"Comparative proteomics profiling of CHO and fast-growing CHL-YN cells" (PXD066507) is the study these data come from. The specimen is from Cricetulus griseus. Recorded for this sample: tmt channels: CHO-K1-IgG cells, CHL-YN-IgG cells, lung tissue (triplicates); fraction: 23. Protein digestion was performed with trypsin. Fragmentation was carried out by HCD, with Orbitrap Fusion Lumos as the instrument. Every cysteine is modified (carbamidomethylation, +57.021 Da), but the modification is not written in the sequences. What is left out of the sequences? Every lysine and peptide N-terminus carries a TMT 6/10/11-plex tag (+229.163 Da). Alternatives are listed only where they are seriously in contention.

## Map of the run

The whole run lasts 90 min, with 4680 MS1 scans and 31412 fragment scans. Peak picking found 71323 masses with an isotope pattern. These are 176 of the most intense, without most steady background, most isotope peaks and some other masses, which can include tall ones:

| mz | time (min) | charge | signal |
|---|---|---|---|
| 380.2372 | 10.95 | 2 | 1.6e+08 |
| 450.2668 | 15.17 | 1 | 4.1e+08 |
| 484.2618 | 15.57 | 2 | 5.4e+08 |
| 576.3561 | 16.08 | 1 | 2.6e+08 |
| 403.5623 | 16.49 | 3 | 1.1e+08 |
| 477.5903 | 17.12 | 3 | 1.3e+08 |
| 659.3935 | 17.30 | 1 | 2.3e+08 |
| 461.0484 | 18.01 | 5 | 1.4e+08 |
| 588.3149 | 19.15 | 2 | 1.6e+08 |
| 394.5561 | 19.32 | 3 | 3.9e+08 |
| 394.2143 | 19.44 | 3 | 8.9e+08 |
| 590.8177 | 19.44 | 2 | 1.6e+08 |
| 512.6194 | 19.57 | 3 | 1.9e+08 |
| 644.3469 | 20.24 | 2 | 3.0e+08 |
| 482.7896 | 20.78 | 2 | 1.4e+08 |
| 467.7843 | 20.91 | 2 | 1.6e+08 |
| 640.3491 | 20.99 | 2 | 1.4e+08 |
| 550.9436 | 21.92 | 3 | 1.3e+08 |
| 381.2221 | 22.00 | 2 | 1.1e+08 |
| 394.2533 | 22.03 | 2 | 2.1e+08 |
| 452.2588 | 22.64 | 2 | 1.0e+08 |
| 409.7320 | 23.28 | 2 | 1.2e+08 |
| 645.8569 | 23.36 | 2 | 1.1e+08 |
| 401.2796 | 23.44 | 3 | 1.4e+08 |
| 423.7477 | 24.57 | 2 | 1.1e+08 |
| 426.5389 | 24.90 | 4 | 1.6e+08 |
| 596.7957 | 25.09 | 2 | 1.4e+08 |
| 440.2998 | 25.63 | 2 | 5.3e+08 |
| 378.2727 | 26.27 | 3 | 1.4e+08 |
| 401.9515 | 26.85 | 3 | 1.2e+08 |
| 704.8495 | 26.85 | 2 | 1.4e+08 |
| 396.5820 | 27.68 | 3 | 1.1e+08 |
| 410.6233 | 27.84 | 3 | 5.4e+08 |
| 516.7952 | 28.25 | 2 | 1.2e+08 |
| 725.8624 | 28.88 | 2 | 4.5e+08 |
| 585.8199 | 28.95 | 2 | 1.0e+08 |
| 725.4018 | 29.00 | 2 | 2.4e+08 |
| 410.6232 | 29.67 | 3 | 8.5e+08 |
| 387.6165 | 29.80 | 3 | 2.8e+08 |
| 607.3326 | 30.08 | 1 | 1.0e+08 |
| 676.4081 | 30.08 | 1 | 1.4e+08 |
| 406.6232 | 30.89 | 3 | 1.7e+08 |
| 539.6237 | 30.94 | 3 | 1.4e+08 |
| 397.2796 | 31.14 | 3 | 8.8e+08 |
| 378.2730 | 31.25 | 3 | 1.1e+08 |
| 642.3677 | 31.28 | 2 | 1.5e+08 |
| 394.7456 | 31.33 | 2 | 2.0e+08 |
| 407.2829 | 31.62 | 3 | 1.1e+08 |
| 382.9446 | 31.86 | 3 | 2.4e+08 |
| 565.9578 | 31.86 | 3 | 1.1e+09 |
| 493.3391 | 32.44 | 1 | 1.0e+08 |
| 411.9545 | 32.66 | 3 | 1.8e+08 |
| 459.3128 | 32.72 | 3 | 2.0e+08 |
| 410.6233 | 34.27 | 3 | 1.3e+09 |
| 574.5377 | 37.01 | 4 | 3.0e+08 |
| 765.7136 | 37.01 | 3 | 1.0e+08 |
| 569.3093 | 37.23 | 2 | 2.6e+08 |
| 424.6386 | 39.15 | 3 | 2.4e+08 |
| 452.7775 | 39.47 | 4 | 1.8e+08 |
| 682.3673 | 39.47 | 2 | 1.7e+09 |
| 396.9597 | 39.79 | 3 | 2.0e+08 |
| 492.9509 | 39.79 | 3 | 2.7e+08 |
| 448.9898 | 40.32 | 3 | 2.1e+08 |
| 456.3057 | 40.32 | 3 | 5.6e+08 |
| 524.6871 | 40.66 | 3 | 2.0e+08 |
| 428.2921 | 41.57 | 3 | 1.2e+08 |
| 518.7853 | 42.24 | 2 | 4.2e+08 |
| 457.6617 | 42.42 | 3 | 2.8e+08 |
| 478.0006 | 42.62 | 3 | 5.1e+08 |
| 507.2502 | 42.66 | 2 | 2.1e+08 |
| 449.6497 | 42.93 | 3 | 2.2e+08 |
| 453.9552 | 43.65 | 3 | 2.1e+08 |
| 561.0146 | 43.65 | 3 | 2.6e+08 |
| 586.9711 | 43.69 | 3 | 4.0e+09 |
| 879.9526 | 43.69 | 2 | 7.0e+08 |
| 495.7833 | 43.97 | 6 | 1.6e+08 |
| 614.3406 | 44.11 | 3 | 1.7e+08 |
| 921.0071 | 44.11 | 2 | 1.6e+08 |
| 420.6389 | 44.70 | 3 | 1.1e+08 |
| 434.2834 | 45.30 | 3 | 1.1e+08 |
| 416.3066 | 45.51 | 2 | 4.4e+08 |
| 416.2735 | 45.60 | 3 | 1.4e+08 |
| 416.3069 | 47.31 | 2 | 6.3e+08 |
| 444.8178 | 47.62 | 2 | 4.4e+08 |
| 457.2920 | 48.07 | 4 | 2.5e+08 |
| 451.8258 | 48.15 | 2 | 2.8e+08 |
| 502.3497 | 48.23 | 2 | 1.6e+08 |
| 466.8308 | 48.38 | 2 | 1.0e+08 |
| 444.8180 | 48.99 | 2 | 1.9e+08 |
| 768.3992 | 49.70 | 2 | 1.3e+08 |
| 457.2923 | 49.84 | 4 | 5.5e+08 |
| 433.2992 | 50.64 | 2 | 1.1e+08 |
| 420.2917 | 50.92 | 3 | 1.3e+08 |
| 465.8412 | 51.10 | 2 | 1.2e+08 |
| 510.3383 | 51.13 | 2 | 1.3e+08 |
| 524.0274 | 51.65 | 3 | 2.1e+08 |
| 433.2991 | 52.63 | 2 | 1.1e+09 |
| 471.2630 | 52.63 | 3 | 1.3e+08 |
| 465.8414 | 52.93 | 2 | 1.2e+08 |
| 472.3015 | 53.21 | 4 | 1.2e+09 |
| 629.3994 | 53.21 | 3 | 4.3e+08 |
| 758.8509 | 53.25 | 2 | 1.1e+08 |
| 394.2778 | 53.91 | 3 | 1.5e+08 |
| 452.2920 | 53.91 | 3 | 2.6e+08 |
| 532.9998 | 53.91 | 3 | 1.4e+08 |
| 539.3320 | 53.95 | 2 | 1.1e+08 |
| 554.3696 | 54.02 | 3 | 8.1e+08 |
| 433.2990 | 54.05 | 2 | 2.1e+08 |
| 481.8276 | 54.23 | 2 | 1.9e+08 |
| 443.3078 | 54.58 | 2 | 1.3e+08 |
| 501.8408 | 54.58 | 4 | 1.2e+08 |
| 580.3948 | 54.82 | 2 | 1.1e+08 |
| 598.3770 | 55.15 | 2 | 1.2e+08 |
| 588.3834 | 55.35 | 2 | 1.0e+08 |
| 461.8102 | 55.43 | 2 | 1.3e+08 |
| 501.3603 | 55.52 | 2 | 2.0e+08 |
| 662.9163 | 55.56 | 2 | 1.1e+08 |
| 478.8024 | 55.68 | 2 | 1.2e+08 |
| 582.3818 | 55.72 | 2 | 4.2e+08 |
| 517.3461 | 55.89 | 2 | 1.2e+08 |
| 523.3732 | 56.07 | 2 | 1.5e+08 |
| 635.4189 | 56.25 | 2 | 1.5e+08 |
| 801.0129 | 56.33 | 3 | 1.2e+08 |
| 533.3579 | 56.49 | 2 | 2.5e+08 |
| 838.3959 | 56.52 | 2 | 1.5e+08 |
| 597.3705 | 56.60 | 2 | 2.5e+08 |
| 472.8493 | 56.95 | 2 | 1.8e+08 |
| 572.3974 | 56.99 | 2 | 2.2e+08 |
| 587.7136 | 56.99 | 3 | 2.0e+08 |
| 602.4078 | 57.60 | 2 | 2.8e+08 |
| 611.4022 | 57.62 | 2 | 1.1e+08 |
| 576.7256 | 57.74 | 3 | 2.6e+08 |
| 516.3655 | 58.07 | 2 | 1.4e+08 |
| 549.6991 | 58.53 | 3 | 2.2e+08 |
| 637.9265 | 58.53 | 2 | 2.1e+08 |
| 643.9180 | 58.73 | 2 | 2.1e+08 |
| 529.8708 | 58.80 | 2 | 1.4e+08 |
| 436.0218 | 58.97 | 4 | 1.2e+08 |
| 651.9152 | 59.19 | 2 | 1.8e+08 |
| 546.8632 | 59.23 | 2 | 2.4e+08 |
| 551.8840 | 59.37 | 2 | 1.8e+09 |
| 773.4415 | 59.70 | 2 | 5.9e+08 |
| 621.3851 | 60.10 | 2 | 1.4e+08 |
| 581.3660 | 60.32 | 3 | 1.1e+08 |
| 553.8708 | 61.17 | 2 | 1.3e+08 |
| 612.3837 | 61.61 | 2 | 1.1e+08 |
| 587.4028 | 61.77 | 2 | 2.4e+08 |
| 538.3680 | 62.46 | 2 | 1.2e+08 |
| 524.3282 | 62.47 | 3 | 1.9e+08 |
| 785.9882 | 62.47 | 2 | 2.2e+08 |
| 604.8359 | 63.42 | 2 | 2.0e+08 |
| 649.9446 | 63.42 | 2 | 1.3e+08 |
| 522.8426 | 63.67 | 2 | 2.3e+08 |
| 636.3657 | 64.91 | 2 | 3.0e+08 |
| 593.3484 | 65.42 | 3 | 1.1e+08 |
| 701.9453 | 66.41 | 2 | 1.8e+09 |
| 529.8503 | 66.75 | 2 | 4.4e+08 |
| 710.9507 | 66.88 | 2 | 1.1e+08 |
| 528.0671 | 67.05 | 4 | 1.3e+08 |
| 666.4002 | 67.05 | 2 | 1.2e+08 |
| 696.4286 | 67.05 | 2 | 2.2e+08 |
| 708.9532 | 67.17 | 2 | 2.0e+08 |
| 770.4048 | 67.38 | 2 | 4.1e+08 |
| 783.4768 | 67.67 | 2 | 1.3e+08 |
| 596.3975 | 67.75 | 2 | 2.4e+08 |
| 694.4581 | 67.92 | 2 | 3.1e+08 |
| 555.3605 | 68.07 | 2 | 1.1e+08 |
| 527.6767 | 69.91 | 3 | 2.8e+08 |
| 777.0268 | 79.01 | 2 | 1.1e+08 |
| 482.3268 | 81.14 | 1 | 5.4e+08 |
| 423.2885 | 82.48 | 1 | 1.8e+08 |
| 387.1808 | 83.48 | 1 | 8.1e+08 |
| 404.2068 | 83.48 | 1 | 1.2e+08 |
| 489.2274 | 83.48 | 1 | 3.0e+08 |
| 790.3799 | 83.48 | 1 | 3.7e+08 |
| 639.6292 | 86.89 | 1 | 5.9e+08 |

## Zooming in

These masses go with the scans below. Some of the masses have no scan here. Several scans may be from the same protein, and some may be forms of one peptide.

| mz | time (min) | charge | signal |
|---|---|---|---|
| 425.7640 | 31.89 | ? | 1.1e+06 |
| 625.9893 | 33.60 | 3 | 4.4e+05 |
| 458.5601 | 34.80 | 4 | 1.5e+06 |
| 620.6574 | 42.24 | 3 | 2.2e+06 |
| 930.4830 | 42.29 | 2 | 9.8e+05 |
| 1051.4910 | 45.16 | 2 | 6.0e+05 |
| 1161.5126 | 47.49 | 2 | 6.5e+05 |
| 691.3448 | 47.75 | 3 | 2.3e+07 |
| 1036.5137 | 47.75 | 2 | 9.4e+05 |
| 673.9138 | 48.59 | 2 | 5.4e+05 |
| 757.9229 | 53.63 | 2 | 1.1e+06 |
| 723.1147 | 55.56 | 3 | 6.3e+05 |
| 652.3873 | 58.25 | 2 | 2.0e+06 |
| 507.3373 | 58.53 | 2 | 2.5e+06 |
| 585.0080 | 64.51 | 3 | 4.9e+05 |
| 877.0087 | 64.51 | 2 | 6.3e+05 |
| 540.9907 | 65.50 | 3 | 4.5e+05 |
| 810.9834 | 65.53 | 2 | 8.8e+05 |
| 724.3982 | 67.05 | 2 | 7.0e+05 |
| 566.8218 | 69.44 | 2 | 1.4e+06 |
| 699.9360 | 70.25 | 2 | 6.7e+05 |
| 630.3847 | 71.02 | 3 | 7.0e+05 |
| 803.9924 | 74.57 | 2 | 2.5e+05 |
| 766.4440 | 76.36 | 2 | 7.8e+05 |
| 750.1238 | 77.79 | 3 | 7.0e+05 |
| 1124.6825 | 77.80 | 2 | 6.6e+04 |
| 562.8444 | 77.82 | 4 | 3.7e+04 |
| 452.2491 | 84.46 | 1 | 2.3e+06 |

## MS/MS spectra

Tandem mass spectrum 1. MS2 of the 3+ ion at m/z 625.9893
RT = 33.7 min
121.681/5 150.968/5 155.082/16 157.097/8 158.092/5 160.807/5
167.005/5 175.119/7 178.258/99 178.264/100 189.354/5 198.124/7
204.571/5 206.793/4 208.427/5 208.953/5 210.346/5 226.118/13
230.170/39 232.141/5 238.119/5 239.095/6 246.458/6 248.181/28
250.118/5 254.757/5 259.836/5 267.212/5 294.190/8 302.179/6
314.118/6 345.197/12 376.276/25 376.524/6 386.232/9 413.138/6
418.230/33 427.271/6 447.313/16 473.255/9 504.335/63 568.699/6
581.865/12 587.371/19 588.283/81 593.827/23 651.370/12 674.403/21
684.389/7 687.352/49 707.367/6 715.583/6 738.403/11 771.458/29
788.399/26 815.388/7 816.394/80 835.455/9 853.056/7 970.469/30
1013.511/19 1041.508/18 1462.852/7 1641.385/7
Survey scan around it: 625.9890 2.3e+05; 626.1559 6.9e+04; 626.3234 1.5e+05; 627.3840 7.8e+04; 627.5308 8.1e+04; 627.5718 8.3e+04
Possible peptides:
1. DQDVEPGAPSM[+15.9949]GAK, 99%
From: Bifunctional glutamate/proline--tRNA ligase (EPRS1, Q7SIA2)
Peak annotations:
- int PG, 155.082
- int PGA, 226.118
- cleaved tag, 230.170
- b1, 345.197
- y1, 376.276
- y6-CH4SO²⁺, 386.232
- y6²⁺, 418.230
- y2, 447.313
- b2, 473.255
- y3, 504.335
- y4-CH4SO, 587.371
- b3, 588.283
- y4, 651.370
- y5-CH4SO, 674.403
- b4, 687.352
- y5, 738.403
- y6-CH4SO, 771.458
- a5, 788.399
- b5, 816.394
- y6, 835.455
- b7, 970.469
- a8, 1013.511
- b8, 1041.508

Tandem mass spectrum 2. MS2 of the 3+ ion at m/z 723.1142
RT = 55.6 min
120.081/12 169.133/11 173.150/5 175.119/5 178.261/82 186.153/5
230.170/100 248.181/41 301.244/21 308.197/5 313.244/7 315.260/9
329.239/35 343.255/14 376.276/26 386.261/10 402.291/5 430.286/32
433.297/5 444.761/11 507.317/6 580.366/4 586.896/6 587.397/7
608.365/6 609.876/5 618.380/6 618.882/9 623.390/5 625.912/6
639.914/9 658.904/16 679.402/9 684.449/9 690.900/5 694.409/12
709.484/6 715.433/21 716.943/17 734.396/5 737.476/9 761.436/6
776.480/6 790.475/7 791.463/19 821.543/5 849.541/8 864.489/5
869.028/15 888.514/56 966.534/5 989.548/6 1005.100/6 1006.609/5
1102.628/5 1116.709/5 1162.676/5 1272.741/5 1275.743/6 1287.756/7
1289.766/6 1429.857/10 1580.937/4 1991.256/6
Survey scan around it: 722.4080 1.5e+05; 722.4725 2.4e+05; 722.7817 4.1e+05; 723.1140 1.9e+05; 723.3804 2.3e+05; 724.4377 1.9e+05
Possible peptides:
1. VTPPIPSKPPGGFGK with an M+1 precursor, 99%
From: SH3 and PX domain-containing protein 2A (Sh3pxd2a, A0A8C2QLR4)
Peak annotations:
- immonium F, 120.081
- cleaved tag, 230.170
- a1, 301.244
- int PPI, 308.197
- b1, 329.239
- y1, 376.276
- a2, 402.291
- b2, 430.286
- y2, 433.297
- y7²⁺, 444.761
- y3, 580.366
- y8²⁺, 623.390
- b8²⁺, 639.914
- y5, 694.409
- a5, 709.484
- y10²⁺, 715.433
- b5, 737.476
- y6, 791.463
- int PPIPSK, 849.541
- y13²⁺, 869.028
- y7, 888.514
- y10, 1429.857

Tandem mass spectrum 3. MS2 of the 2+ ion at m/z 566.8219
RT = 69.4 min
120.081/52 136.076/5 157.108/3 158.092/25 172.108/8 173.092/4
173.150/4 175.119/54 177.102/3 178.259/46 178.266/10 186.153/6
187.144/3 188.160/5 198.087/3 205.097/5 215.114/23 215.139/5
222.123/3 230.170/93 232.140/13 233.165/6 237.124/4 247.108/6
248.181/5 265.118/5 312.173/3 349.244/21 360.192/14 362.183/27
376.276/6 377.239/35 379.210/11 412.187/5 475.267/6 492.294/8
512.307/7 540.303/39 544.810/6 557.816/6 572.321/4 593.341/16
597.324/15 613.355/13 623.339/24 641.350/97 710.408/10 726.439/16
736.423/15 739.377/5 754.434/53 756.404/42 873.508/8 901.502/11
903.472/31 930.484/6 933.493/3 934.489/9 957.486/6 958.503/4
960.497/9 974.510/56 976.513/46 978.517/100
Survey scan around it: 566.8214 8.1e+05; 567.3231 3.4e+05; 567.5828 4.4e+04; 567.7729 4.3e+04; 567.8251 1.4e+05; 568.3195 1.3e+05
Possible peptides:
1. FYTLFGR, 99%
From: Bifunctional glutamate/proline--tRNA ligase (EPRS1, Q7SIA2)
Peak annotations:
- immonium F, 120.081
- immonium Y, 136.076
- y1-H2O, 157.108
- y1-NH3, 158.092
- y1, 175.119
- int FG-CO, 177.102
- int TL-CO, 187.144
- int FG, 205.097
- y2-NH3, 215.114
- int TL, 215.139
- cleaved tag, 230.170
- y2, 232.140
- int YT-CO, 237.124
- int YT-H2O, 247.108
- int YT, 265.118
- a1, 349.244
- y3-NH3, 362.183
- b1, 377.239
- y3, 379.210
- y4-NH3, 475.267
- y4, 492.294
- a2, 512.307
- b2, 540.303
- parent-H2O²⁺, 557.816
- y5, 593.341
- a3, 613.355
- b3-H2O, 623.339
- b3, 641.350
- a4, 726.439
- b4-H2O, 736.423
- y6-NH3, 739.377
- b4, 754.434
- y6, 756.404
- a5, 873.508
- b5, 901.502

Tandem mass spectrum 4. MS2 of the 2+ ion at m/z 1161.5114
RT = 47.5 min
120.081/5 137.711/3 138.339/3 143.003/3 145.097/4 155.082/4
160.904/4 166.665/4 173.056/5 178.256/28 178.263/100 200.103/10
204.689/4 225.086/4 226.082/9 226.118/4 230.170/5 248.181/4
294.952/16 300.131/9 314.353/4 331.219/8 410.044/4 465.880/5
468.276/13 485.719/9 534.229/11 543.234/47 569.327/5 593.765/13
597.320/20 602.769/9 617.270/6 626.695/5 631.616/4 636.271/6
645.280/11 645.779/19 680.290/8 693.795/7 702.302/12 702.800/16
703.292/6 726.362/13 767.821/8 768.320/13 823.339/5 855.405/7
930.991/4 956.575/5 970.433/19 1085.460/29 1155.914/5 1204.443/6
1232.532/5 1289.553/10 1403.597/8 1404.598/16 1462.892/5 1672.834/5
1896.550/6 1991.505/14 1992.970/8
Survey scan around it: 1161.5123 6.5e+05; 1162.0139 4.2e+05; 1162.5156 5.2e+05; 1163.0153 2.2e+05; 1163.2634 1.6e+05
Possible peptides:
1. THEEEDDFGNMQVATAQNG, 99%
From: Serine/threonine/tyrosine-interacting protein (Styx, G3I6I0)
Peak annotations:
- immonium F, 120.081
- y2-NH3, 173.056
- cleaved tag, 230.170
- y3-H2O, 300.131
- b1, 331.219
- b2, 468.276
- a3, 569.327
- b3, 597.320
- b9-H2O²⁺, 636.271
- b9²⁺, 645.280
- b10-NH3²⁺, 693.795
- b10²⁺, 702.302
- b10²⁺+i, 702.800
- b4, 726.362
- b11²⁺, 767.821
- b11²⁺+i, 768.320
- b12-NH3²⁺, 823.339
- b5, 855.405
- b6, 970.433
- b7, 1085.460
- b8, 1232.532
- b9, 1289.553
- b10, 1403.597

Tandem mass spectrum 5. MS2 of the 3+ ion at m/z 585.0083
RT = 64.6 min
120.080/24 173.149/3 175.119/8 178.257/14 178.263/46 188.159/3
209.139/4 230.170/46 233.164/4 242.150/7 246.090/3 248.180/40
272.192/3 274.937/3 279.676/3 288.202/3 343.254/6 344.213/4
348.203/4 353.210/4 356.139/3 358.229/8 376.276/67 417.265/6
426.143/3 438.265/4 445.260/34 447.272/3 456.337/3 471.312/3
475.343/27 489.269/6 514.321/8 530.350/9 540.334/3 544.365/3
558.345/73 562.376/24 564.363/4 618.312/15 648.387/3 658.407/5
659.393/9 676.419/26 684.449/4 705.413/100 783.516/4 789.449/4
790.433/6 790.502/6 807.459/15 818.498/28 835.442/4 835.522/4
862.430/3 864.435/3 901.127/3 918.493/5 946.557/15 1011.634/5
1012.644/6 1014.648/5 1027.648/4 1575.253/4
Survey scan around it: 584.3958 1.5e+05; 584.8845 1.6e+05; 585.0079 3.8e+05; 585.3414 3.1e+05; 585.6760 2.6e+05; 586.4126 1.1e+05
Possible peptides:
1. NTLFLQMNSVK, 99%
From: Ig-like domain-containing protein (I79_024924, G3ILZ7)
Peak annotations:
- immonium F, 120.080
- cleaved tag, 230.170
- int LQ, 242.150
- int MN, 246.090
- b1, 344.213
- y1, 376.276
- a2, 417.265
- b2, 445.260
- y2, 475.343
- a3, 530.350
- b3-H2O, 540.334
- y3-H2O, 544.365
- b3, 558.345
- y3, 562.376
- y4-H2O, 658.407
- y4-NH3, 659.393
- y4, 676.419
- b4, 705.413
- y5-H2O, 789.449
- y5-NH3, 790.433
- a5, 790.502
- y5, 807.459
- b5, 818.498
- y6-NH3, 918.493
- b6, 946.557

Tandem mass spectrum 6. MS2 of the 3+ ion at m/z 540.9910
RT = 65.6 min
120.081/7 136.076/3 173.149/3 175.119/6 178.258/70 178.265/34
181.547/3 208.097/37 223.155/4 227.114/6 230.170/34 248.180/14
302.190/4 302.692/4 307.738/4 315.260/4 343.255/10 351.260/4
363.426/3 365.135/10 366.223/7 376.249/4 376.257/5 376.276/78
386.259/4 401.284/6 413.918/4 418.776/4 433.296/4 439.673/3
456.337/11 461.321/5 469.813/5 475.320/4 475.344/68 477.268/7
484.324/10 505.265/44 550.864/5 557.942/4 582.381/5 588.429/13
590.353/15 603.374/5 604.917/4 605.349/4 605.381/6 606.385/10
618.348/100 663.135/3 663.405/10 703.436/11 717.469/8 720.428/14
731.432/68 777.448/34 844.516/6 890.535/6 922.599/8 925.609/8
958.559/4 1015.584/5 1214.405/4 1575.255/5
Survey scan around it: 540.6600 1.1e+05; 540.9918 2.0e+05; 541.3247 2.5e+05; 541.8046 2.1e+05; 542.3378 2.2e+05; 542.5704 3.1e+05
Possible peptides:
1. SGMIILGGGMVK, 99%
From: Deoxyhypusine synthase (Dhps, G3HCV7)
Peak annotations:
- cleaved tag, 230.170
- y1, 376.276
- y2, 475.344
- a3, 477.268
- b3, 505.265
- a4, 590.353
- y3, 606.385
- b4, 618.348
- y4, 663.405
- a5, 703.436
- y5, 720.428
- b5, 731.432
- y6, 777.448
- b6, 844.516
- y7, 890.535
- b8, 958.559
- b9, 1015.584

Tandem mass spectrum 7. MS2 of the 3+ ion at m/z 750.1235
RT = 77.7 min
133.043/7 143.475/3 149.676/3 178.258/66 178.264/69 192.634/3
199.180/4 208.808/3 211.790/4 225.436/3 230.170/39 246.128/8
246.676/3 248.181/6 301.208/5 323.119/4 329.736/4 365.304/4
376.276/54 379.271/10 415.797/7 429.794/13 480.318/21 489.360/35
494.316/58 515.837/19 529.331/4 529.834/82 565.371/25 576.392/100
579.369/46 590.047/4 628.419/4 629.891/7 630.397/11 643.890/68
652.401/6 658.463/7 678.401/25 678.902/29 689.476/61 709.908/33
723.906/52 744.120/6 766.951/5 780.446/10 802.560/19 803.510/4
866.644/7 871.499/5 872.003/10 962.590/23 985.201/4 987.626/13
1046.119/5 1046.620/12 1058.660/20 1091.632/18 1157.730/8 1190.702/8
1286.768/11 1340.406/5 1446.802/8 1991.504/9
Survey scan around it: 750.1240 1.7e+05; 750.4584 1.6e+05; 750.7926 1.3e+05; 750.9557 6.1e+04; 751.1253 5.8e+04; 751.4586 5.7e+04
Possible peptides:
1. AKVTEAVECLLSLK, 99%
From: Bifunctional glutamate/proline--tRNA ligase (EPRS1, Q7SIA2)
Peak annotations:
- immonium C(cam), 133.043
- cleaved tag, 230.170
- b1, 301.208
- b2²⁺, 329.736
- y1, 376.276
- b3²⁺, 379.271
- b4²⁺, 429.794
- y2, 489.360
- b5²⁺, 494.316
- b6²⁺, 529.834
- y3, 576.392
- b7²⁺, 579.369
- b8²⁺, 643.890
- b2, 658.463
- y4, 689.476
- b9²⁺, 723.906
- parent-H2O³⁺, 744.120
- b10²⁺, 780.446
- y5, 802.560
- b12-H2O²⁺, 871.499
- b12-H2O²⁺+i, 872.003
- y6, 962.590
- b5, 987.626
- b6, 1058.660
- y7, 1091.632
- b7, 1157.730
- y8, 1190.702
- b8, 1286.768
- b9, 1446.802

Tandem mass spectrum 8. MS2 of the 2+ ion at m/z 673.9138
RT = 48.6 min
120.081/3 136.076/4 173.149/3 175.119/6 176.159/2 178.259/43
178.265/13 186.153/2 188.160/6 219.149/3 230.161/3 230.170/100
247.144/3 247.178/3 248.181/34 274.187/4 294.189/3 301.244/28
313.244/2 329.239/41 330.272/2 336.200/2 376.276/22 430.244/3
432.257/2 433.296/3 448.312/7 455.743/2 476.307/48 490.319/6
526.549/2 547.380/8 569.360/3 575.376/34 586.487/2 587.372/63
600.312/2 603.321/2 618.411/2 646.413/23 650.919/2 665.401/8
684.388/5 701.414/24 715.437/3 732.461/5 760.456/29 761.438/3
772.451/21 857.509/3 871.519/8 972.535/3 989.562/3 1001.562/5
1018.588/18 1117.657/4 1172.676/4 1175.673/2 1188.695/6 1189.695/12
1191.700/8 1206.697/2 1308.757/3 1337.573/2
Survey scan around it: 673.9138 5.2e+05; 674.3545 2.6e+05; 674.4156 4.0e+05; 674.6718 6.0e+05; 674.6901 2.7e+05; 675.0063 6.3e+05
Possible peptides:
1. VFVANPNK, 99%
From: Calcium-binding protein 39 (Cab39, A0A8C2MYG4)
Peak annotations:
- immonium F, 120.081
- int FV-CO, 219.149
- cleaved tag, 230.170
- int FV, 247.144
- a1, 301.244
- b1, 329.239
- y1, 376.276
- a2, 448.312
- b2, 476.307
- y2, 490.319
- a3, 547.380
- y3-H2O, 569.360
- b3, 575.376
- y3, 587.372
- b4, 646.413
- parent-NH3²⁺, 665.401
- y4-NH3, 684.388
- y4, 701.414
- a5, 732.461
- b5, 760.456
- y5, 772.451
- b6, 857.509
- y6, 871.519
- y7-NH3, 1001.562
- y7, 1018.588

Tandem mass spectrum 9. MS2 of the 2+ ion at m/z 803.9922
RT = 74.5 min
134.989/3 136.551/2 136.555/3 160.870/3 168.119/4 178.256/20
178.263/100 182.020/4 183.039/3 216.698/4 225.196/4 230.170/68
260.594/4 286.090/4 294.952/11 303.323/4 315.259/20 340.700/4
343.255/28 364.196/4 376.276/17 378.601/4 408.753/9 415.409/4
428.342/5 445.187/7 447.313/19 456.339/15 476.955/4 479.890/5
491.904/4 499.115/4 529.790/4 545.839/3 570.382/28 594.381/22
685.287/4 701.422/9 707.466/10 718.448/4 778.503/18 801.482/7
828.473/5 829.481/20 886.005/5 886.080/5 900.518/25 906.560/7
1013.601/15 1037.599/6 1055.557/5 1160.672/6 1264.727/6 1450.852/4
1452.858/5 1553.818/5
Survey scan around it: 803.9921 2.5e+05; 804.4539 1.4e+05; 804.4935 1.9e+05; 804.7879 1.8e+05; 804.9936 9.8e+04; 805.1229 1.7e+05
Possible peptides:
1. LINMQAIFAK, 99%
From: Deoxyhypusine synthase (Dhps, G3HCV7)
Peak annotations:
- cleaved tag, 230.170
- a1, 315.259
- b1, 343.255
- y1, 376.276
- a2, 428.342
- int NMQA, 445.187
- y2, 447.313
- b2, 456.339
- b3, 570.382
- y3, 594.381
- b4, 701.422
- y4, 707.466
- y5, 778.503
- a5, 801.482
- b5, 829.481
- b6, 900.518
- y6, 906.560
- b7, 1013.601
- y7, 1037.599
- b8, 1160.672
- y9, 1264.727

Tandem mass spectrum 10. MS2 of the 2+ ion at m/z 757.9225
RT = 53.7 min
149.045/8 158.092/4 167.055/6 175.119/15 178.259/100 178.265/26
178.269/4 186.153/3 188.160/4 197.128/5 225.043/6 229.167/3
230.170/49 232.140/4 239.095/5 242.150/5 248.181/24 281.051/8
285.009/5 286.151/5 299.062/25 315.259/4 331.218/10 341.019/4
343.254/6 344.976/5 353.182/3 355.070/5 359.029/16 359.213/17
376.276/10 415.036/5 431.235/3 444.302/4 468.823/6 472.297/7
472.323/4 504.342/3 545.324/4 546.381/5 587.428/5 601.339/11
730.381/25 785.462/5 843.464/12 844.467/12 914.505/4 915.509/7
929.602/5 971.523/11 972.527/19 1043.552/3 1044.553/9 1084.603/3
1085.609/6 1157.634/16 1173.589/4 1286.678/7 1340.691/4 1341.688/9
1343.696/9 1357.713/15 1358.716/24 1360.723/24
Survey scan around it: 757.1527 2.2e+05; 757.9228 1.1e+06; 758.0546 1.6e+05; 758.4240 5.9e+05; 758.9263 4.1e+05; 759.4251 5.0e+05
Possible peptides:
1. ELEELQLQQR, 99%
From: Meiosis-specific nuclear structural protein 1 (Mns1, G3GRL2)
Peak annotations:
- y1-NH3, 158.092
- y1, 175.119
- cleaved tag, 230.170
- y2-NH3, 286.151
- a1, 331.218
- b1, 359.213
- y3, 431.235
- a2, 444.302
- b2, 472.297
- b3, 601.339
- b4, 730.381
- y6, 785.462
- b5, 843.464
- b5+i, 844.467
- y7, 914.505
- b6, 971.523
- y8, 1043.552
- b7, 1084.603

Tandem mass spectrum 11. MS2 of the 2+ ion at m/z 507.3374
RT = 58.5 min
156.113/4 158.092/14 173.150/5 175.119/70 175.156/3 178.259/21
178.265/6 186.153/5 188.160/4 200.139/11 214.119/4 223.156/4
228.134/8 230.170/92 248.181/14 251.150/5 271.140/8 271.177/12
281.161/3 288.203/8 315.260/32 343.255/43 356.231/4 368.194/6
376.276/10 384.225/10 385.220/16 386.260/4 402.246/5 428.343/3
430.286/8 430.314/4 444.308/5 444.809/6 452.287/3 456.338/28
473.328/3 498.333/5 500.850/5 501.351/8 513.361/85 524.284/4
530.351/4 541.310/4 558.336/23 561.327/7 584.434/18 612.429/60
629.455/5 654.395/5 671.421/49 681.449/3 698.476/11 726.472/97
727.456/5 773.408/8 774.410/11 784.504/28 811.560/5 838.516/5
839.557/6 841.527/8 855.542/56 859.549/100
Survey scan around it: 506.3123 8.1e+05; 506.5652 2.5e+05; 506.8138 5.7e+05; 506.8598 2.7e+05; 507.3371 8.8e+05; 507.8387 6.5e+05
Possible peptides:
1. LLGVNIR, 98%
From: Bifunctional glutamate/proline--tRNA ligase (EPRS1, Q7SIA2)
Peak annotations:
- y1-NH3, 158.092
- y1, 175.119
- int NI-CO, 200.139
- int VN, 214.119
- int NI, 228.134
- cleaved tag, 230.170
- int GVN, 271.140
- y2-NH3, 271.177
- y2, 288.203
- a1, 315.260
- b1, 343.255
- int LGVN, 384.225
- y3-NH3, 385.220
- y3, 402.246
- a2, 428.343
- b2, 456.338
- parent-H2O²⁺, 498.333
- b3, 513.361
- y5-NH3, 541.310
- y5, 558.336
- a4, 584.434
- b4, 612.429
- y6-NH3, 654.395
- y6, 671.421
- a5, 698.476
- b5, 726.472
- a6, 811.560
- b6, 839.557

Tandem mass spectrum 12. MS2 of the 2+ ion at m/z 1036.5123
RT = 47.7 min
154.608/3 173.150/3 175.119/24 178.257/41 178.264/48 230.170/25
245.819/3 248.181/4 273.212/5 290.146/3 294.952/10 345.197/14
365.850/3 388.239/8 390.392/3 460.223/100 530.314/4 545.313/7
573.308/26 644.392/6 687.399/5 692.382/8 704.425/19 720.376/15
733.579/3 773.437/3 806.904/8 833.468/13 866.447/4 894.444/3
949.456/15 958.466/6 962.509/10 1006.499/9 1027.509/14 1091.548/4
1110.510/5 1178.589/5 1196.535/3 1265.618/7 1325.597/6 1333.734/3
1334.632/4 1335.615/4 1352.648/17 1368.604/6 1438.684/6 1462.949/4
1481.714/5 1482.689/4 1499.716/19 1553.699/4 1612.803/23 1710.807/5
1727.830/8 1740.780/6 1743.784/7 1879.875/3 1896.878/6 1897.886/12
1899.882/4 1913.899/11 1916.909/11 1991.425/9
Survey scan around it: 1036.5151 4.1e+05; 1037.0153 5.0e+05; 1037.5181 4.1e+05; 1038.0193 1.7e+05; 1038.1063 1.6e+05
Possible peptides:
1. DDIFSSSEEEGKDR, 99%
From: Emerin (Emd, A0A061HX07)
Peak annotations:
- y1, 175.119
- cleaved tag, 230.170
- y2, 290.146
- b1, 345.197
- b2, 460.223
- int GKD, 530.314
- a3, 545.313
- b3, 573.308
- y4-NH3, 687.399
- a4, 692.382
- y4, 704.425
- b4, 720.376
- y12²⁺, 806.904
- y5, 833.468
- a6, 866.447
- b6, 894.444
- b13²⁺, 949.456
- y6, 962.509
- parent-H2O²⁺, 1027.509
- y7, 1091.548
- b8, 1110.510
- y8, 1178.589
- y9, 1265.618
- y10-H2O, 1334.632
- y10-NH3, 1335.615
- y10, 1352.648
- b10, 1368.604
- y11-H2O, 1481.714
- y11-NH3, 1482.689
- y11, 1499.716
- y12, 1612.803
- y13-NH3, 1710.807
- y13, 1727.830

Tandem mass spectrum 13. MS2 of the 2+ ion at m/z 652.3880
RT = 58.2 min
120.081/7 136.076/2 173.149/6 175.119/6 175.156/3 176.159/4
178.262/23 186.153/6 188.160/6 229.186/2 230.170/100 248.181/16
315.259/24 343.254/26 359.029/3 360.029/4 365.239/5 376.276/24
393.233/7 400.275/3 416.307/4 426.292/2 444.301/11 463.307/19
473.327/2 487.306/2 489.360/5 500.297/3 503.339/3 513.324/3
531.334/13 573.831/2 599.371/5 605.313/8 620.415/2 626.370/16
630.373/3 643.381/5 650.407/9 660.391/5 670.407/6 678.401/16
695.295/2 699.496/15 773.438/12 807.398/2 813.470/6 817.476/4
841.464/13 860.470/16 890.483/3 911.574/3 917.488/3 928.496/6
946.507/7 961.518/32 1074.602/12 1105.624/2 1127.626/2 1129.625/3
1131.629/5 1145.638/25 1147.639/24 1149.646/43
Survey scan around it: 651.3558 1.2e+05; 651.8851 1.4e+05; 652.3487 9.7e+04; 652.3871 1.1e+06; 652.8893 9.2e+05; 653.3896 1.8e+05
Possible peptides:
1. LTSFYSK, 99%
From: Zinc phosphodiesterase ELAC protein 2 (Elac2, A0A9J7GFK2)
Peak annotations:
- immonium F, 120.081
- immonium Y, 136.076
- cleaved tag, 230.170
- a1, 315.259
- b1, 343.254
- y1, 376.276
- a2, 416.307
- b2-H2O, 426.292
- b2, 444.301
- y2, 463.307
- a3, 503.339
- b3-H2O, 513.324
- b3, 531.334
- y3, 626.370
- parent-H2O²⁺, 643.381
- a4, 650.407
- b4-H2O, 660.391
- b4, 678.401
- y4, 773.438
- a5, 813.470
- b5, 841.464
- y5, 860.470
- b6, 928.496
- y6, 961.518

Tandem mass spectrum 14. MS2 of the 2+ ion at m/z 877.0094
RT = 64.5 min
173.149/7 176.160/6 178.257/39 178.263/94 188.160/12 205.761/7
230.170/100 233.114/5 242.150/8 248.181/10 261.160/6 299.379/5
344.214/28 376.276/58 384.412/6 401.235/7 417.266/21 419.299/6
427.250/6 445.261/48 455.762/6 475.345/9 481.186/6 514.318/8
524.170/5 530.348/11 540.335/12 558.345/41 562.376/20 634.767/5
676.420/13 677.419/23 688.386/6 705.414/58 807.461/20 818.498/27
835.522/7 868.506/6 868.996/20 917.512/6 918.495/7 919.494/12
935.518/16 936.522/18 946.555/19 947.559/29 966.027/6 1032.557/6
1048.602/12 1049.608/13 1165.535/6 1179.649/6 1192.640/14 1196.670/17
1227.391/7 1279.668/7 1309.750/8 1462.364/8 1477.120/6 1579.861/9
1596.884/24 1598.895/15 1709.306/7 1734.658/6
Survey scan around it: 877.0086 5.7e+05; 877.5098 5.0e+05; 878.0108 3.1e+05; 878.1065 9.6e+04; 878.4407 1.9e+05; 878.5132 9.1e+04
The same neutral mass as scan 5, in a different charge state and at about the same time. Recurring here: scan 5's b4, b5, b6, y1, y2, y3, y4 and y5.
Possible peptides:
1. NTLFLQMNSVK, 99%
From: Ig-like domain-containing protein (I79_024924, G3ILZ7)
Peak annotations:
- cleaved tag, 230.170
- int LQ, 242.150
- int LF, 261.160
- b1, 344.214
- y1, 376.276
- a2, 417.266
- b2-H2O, 427.250
- b2, 445.261
- y2, 475.345
- a3, 530.348
- b3-H2O, 540.335
- b3, 558.345
- y3, 562.376
- y4, 676.420
- a4, 677.419
- b4-NH3, 688.386
- b4, 705.414
- y5, 807.461
- b5, 818.498
- y6-H2O, 917.512
- y6-NH3, 918.495
- y6, 935.518
- y6+i, 936.522
- b6, 946.555
- y7, 1048.602
- y7+i, 1049.608

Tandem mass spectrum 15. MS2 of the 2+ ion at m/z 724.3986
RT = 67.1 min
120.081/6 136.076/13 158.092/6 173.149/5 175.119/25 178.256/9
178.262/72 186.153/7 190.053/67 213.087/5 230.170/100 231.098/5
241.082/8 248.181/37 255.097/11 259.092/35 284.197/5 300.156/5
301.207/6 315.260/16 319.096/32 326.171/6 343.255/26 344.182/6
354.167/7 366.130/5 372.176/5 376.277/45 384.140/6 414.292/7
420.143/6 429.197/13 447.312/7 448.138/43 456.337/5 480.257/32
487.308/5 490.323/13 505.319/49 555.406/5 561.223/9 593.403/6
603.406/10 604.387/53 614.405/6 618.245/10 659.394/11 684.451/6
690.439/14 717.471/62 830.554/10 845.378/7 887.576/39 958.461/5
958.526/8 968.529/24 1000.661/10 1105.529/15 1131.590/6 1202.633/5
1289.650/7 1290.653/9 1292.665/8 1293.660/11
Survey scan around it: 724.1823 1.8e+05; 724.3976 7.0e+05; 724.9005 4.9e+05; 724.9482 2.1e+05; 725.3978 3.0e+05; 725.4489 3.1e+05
Possible peptides:
1. LFLSYDYAAR, 90%
From: Prenylcysteine oxidase 1 (Pcyox1, G3HXK8)
Peak annotations:
- immonium F, 120.081
- immonium Y, 136.076
- y1-NH3, 158.092
- y1, 175.119
- cleaved tag, 230.170
- a1, 315.260
- b1, 343.255
- int SYD, 366.130
- y4, 480.257
- b2, 490.323
- b3, 603.406
- b4, 690.439
- y7, 845.378
- y8, 958.461
- b6, 968.529
- y9, 1105.529
- b7, 1131.590
- b8, 1202.633

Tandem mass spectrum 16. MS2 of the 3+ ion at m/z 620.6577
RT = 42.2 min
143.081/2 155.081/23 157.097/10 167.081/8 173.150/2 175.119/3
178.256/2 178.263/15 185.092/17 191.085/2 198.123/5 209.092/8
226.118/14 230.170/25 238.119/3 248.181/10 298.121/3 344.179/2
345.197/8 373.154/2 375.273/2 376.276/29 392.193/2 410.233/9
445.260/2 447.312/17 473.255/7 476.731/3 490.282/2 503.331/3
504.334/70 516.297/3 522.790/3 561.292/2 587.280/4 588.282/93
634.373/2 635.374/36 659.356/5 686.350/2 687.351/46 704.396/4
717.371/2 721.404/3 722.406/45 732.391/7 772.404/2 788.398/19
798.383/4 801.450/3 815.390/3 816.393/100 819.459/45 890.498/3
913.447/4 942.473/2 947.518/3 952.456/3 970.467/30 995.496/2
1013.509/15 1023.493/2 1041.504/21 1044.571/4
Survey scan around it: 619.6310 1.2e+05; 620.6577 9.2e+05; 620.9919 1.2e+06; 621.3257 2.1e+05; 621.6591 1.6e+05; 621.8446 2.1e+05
Compared with scan 1, this peptide measures about 15.99 Da lighter. The peaks in common include that scan's b3, b4, b5, b7, b8, y1, y2 and y3. Moved by the same mass, divided by the ion's charge: that scan's y4 to 635.374, y5 to 722.406, y6 to 819.459, y6²⁺ to 410.233.
Possible peptides:
1. DQDVEPGAPSMGAK, 99%
From: Bifunctional glutamate/proline--tRNA ligase (EPRS1, Q7SIA2)
Peak annotations:
- int PG, 155.081
- int PS-CO, 157.097
- int PS-H2O, 167.081
- int PS, 185.092
- int PGA, 226.118
- cleaved tag, 230.170
- b1, 345.197
- int PSMG, 373.154
- y1, 376.276
- y6²⁺, 410.233
- a2, 445.260
- y2, 447.312
- b2, 473.255
- y3, 504.334
- y9²⁺, 522.790
- b3, 588.282
- y4, 635.374
- a4, 659.356
- b4, 687.351
- y5-H2O, 704.396
- y5, 722.406
- a5, 788.398
- b5-H2O, 798.383
- y6-H2O, 801.450
- b5, 816.393
- y6, 819.459
- y7, 890.498
- b6, 913.447
- a7, 942.473
- y8, 947.518
- b7-H2O, 952.456
- b7, 970.467
- a8, 1013.509
- b8-H2O, 1023.493
- b8, 1041.504
- y9, 1044.571

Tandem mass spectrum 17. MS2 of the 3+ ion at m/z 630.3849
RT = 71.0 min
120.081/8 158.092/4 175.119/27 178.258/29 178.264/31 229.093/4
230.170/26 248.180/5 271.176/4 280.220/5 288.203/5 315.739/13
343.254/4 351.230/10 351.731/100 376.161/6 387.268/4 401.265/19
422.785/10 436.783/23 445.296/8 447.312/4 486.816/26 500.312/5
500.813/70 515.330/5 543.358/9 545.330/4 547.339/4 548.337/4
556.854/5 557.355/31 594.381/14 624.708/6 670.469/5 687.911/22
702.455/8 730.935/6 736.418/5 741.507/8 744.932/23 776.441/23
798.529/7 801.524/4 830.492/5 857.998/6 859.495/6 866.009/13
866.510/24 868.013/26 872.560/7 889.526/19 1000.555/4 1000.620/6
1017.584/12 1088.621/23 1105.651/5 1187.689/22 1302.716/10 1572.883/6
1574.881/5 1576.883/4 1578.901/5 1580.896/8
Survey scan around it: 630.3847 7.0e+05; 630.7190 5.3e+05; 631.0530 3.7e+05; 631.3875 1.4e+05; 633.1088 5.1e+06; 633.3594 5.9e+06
Possible peptides:
1. KDVAQIFNNILR, 99%
From: Calcium-binding protein 39 (Cab39, A0A8C2MYG4)
Peak annotations:
- immonium F, 120.081
- y1-NH3, 158.092
- y1, 175.119
- int NN, 229.093
- cleaved tag, 230.170
- y2-NH3, 271.176
- y2, 288.203
- b2²⁺, 351.731
- int FNN, 376.161
- b3²⁺, 401.265
- b4²⁺, 436.783
- b5²⁺, 500.813
- y4, 515.330
- b6²⁺, 557.355
- parent-NH3³⁺, 624.708
- b8²⁺, 687.911
- b2, 702.455
- b9-NH3²⁺, 736.418
- b9²⁺, 744.932
- y6, 776.441
- b3, 801.524
- b4, 872.560
- y7, 889.526
- y8-NH3, 1000.555
- b5, 1000.620
- y8, 1017.584
- y9, 1088.621
- y10, 1187.689
- y11, 1302.716

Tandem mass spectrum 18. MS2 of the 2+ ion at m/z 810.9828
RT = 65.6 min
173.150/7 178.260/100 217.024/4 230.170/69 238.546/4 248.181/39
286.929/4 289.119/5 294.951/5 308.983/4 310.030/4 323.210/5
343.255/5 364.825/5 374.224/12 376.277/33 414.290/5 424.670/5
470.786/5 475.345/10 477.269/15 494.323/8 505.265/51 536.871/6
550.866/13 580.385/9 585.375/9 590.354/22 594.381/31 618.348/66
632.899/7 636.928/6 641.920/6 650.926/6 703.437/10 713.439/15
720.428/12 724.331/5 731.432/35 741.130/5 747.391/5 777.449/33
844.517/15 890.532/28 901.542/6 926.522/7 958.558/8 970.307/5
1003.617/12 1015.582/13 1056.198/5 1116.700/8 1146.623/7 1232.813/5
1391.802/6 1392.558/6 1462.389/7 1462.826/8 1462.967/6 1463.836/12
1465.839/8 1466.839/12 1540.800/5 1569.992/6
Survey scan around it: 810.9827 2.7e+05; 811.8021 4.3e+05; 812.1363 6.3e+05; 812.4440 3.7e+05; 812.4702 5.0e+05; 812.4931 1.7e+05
Same neutral mass as scan 6, at another charge and at about the same time. Shared peaks include scan 6's b6, b8, b9, y1, y2, y5, y6 and y7.
Possible peptides:
1. SGMIILGGGMVK, 99%
From: Deoxyhypusine synthase (Dhps, G3HCV7)
Peak annotations:
- cleaved tag, 230.170
- b2, 374.224
- y1, 376.277
- y2, 475.345
- a3, 477.269
- b3, 505.265
- a4, 590.354
- b4, 618.348
- a5, 703.437
- y5, 720.428
- b5, 731.432
- y6, 777.449
- b6, 844.517
- y7, 890.532
- b7, 901.542
- b8, 958.558
- y8, 1003.617
- b9, 1015.582
- y9, 1116.700
- b10, 1146.623

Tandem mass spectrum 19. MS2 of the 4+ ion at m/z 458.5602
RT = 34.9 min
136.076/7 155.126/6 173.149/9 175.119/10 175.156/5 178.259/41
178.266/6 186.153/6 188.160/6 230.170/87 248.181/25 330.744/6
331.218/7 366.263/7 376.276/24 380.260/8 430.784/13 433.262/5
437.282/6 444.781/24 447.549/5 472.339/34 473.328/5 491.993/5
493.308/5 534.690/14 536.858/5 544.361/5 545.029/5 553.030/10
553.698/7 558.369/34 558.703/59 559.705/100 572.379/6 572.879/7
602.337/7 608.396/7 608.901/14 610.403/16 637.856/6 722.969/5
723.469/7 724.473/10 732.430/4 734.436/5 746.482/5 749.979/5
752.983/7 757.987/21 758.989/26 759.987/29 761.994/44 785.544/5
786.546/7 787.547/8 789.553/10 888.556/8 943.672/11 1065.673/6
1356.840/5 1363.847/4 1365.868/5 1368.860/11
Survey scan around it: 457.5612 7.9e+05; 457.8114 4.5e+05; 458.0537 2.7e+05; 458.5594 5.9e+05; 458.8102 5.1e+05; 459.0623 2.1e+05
Possible peptides:
1. TKAEPLKK, 90%
From: Bifunctional glutamate/proline--tRNA ligase (EPRS1, Q7SIA2)
Peak annotations:
- cleaved tag, 230.170
- b1, 331.218
- y1, 376.276
- b3²⁺, 380.260
- b4²⁺, 444.781
- y4²⁺, 472.339
- b5²⁺, 493.308
- y5²⁺, 536.858
- y6²⁺, 572.379
- y6²⁺+i, 572.879
- b4, 888.556
- y4, 943.672

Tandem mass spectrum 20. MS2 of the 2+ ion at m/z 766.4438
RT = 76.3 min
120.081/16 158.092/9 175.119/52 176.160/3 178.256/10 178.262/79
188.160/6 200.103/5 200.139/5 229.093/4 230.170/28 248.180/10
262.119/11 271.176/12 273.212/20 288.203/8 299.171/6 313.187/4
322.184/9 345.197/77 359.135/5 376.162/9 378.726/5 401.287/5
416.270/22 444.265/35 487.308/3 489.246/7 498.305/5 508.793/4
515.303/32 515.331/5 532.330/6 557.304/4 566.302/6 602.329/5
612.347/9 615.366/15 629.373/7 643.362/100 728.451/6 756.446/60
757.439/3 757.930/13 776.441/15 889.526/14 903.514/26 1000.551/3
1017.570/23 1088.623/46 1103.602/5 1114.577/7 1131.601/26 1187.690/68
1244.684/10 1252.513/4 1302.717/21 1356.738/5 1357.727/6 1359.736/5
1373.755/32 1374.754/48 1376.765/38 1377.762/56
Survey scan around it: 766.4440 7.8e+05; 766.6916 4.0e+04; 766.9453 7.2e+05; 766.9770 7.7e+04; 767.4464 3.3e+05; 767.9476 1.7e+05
Against scan 17, the neutral mass is about 357.26 Da lighter. The peaks in common include scan 17's y1, y2, y4, y6, y7, y9 and y10. Moved by the same mass: that scan's b2 to 345.197 (b1 here), b3 to 444.265 (b2 here), b4 to 515.303 (b3 here), b5 to 643.362 (b4 here).
Possible peptides:
1. DVAQIFNNILR, 99%
From: Calcium-binding protein 39 (Cab39, A0A8C2MYG4)
Peak annotations:
- immonium F, 120.081
- y1-NH3, 158.092
- y1, 175.119
- int AQ, 200.103
- int NN, 229.093
- cleaved tag, 230.170
- int FN, 262.119
- y2-NH3, 271.176
- y2, 288.203
- int VAQ, 299.171
- int AQI, 313.187
- b1, 345.197
- int FNN, 376.162
- y3, 401.287
- a2, 416.270
- b2, 444.265
- a3, 487.308
- int IFNN, 489.246
- y4-NH3, 498.305
- b3, 515.303
- y4, 515.331
- y5-NH3, 612.347
- a4, 615.366
- y5, 629.373
- b4, 643.362
- a5, 728.451
- b5, 756.446
- parent-H2O²⁺, 757.439
- parent-NH3²⁺, 757.930
- y6, 776.441
- y7, 889.526
- b6, 903.514
- y8-NH3, 1000.551
- y9, 1088.623
- a8, 1103.602
- b8-NH3, 1114.577
- b8, 1131.601
- y10, 1187.690
- b9, 1244.684

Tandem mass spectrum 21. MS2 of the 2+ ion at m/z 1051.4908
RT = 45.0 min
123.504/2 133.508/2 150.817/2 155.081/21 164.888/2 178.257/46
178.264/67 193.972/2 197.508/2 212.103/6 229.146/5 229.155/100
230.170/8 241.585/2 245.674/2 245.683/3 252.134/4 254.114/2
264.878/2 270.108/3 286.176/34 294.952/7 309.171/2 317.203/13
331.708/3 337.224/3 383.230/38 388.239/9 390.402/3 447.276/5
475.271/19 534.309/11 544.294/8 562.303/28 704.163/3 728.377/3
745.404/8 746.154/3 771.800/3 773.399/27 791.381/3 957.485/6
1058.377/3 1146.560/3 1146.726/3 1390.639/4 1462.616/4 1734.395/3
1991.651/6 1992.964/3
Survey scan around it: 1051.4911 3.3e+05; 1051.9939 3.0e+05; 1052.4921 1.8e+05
Possible peptides:
1. SASSPNPSSTEDSAGDPGPL, 90%
From: BAG family molecular chaperone regulator 3 (Bag3, G3ICC2)
Peak annotations:
- int PG, 155.081
- int PN, 212.103
- y2, 229.155
- cleaved tag, 230.170
- int PGP, 252.134
- int GDP, 270.108
- y3, 286.176
- b1, 317.203
- y4, 383.230
- b2, 388.239
- a3, 447.276
- b3, 475.271
- a4, 534.309
- b4-H2O, 544.294
- b4, 562.303
- a6, 745.404
- b6, 773.399
- b8, 957.485

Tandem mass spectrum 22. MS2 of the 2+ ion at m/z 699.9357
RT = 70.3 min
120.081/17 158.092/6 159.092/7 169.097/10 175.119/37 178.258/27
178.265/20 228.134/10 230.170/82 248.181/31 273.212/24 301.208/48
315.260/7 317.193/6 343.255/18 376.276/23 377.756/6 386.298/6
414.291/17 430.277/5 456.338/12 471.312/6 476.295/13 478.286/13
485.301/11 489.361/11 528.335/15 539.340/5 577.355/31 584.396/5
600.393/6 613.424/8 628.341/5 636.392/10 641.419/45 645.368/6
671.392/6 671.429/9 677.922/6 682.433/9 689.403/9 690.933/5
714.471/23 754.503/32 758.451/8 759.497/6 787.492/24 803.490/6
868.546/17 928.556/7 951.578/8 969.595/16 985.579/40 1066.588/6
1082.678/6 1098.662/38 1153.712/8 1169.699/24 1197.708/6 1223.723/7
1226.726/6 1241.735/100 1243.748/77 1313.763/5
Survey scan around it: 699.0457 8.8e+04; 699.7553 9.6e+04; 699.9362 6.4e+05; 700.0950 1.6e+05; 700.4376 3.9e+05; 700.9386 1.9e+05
Possible peptides:
1. ALGGLLNTLAAR, 99%
From: Zinc transporter ZIP4 (Slc39a4, A0A9J7FHE1)
Peak annotations:
- y1-NH3, 158.092
- y1, 175.119
- int LGG, 228.134
- cleaved tag, 230.170
- a1, 273.212
- b1, 301.208
- y3, 317.193
- a2, 386.298
- b2, 414.291
- y4, 430.277
- b3, 471.312
- b4, 528.335
- a5, 613.424
- y6-NH3, 628.341
- b5, 641.419
- y6, 645.368
- parent-H2O²⁺, 690.933
- b6, 754.503
- y7, 758.451
- b7, 868.546
- y9, 928.556
- b8-H2O, 951.578
- b8, 969.595
- y10, 985.579
- b9, 1082.678
- y11, 1098.662
- b10, 1153.712

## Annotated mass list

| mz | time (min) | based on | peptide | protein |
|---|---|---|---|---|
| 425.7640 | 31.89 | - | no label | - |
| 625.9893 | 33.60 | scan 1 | DQDVEPGAPSM[+15.9949]GAK | EPRS1 |
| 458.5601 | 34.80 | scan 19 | TKAEPLKK | EPRS1 |
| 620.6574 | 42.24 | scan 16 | DQDVEPGAPSMGAK | EPRS1 |
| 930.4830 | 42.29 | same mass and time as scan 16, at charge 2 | DQDVEPGAPSMGAK | EPRS1 |
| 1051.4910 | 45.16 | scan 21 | SASSPNPSSTEDSAGDPGPL | Bag3 |
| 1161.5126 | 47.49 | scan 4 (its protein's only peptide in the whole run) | THEEEDDFGNMQVATAQNG | Styx (rests on one peptide) |
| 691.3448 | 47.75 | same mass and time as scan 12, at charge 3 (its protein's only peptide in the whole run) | DDIFSSSEEEGKDR | Emd (rests on one peptide) |
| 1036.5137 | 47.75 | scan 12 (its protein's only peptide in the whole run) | DDIFSSSEEEGKDR | Emd (rests on one peptide) |
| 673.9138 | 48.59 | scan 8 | VFVANPNK | Cab39 |
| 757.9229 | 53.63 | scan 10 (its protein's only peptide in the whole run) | ELEELQLQQR | Mns1 (rests on one peptide) |
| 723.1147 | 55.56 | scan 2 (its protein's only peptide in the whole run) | VTPPIPSKPPGGFGK with an M+1 precursor | Sh3pxd2a (rests on one peptide) |
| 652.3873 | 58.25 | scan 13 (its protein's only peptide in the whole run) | LTSFYSK | Elac2 (rests on one peptide) |
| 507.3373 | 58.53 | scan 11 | LLGVNIR | EPRS1 |
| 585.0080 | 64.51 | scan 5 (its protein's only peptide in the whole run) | NTLFLQMNSVK | Ig-like domain-containing protein (G3ILZ7) (rests on one peptide) |
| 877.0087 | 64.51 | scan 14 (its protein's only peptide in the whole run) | NTLFLQMNSVK | Ig-like domain-containing protein (G3ILZ7) (rests on one peptide) |
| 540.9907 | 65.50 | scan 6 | SGMIILGGGMVK | Dhps |
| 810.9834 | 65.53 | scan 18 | SGMIILGGGMVK | Dhps |
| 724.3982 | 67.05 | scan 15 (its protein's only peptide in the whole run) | LFLSYDYAAR | Pcyox1 (rests on one peptide) |
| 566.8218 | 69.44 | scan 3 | FYTLFGR | EPRS1 |
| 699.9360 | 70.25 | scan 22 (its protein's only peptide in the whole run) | ALGGLLNTLAAR | Slc39a4 (rests on one peptide) |
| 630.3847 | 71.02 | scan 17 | KDVAQIFNNILR | Cab39 |
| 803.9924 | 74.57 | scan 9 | LINMQAIFAK | Dhps |
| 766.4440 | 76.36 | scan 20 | DVAQIFNNILR | Cab39 |
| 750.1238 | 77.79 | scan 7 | AKVTEAVECLLSLK | EPRS1 |
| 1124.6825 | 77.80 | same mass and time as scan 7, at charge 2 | AKVTEAVECLLSLK | EPRS1 |
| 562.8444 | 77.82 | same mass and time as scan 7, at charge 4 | AKVTEAVECLLSLK | EPRS1 |
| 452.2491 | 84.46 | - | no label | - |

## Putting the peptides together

- Scans 1, 3, 7, 11, 16 and 19: 5 peptides of Bifunctional glutamate/proline--tRNA ligase (EPRS1, Q7SIA2). These scans cover residues 719-726, 847-860, 1333-1339, 1463-1476 and 1503-1509 of its 1511 residues.
- Scans 6, 9 and 18: 2 peptides of Deoxyhypusine synthase (Dhps, G3HCV7). These scans cover residues 265-274 and 276-287 of its 369 residues.
- Scans 8, 17 and 20: 3 peptides of Calcium-binding protein 39 (Cab39, A0A8C2MYG4). These scans cover residues 96-107 and 280-287 of its 341 residues.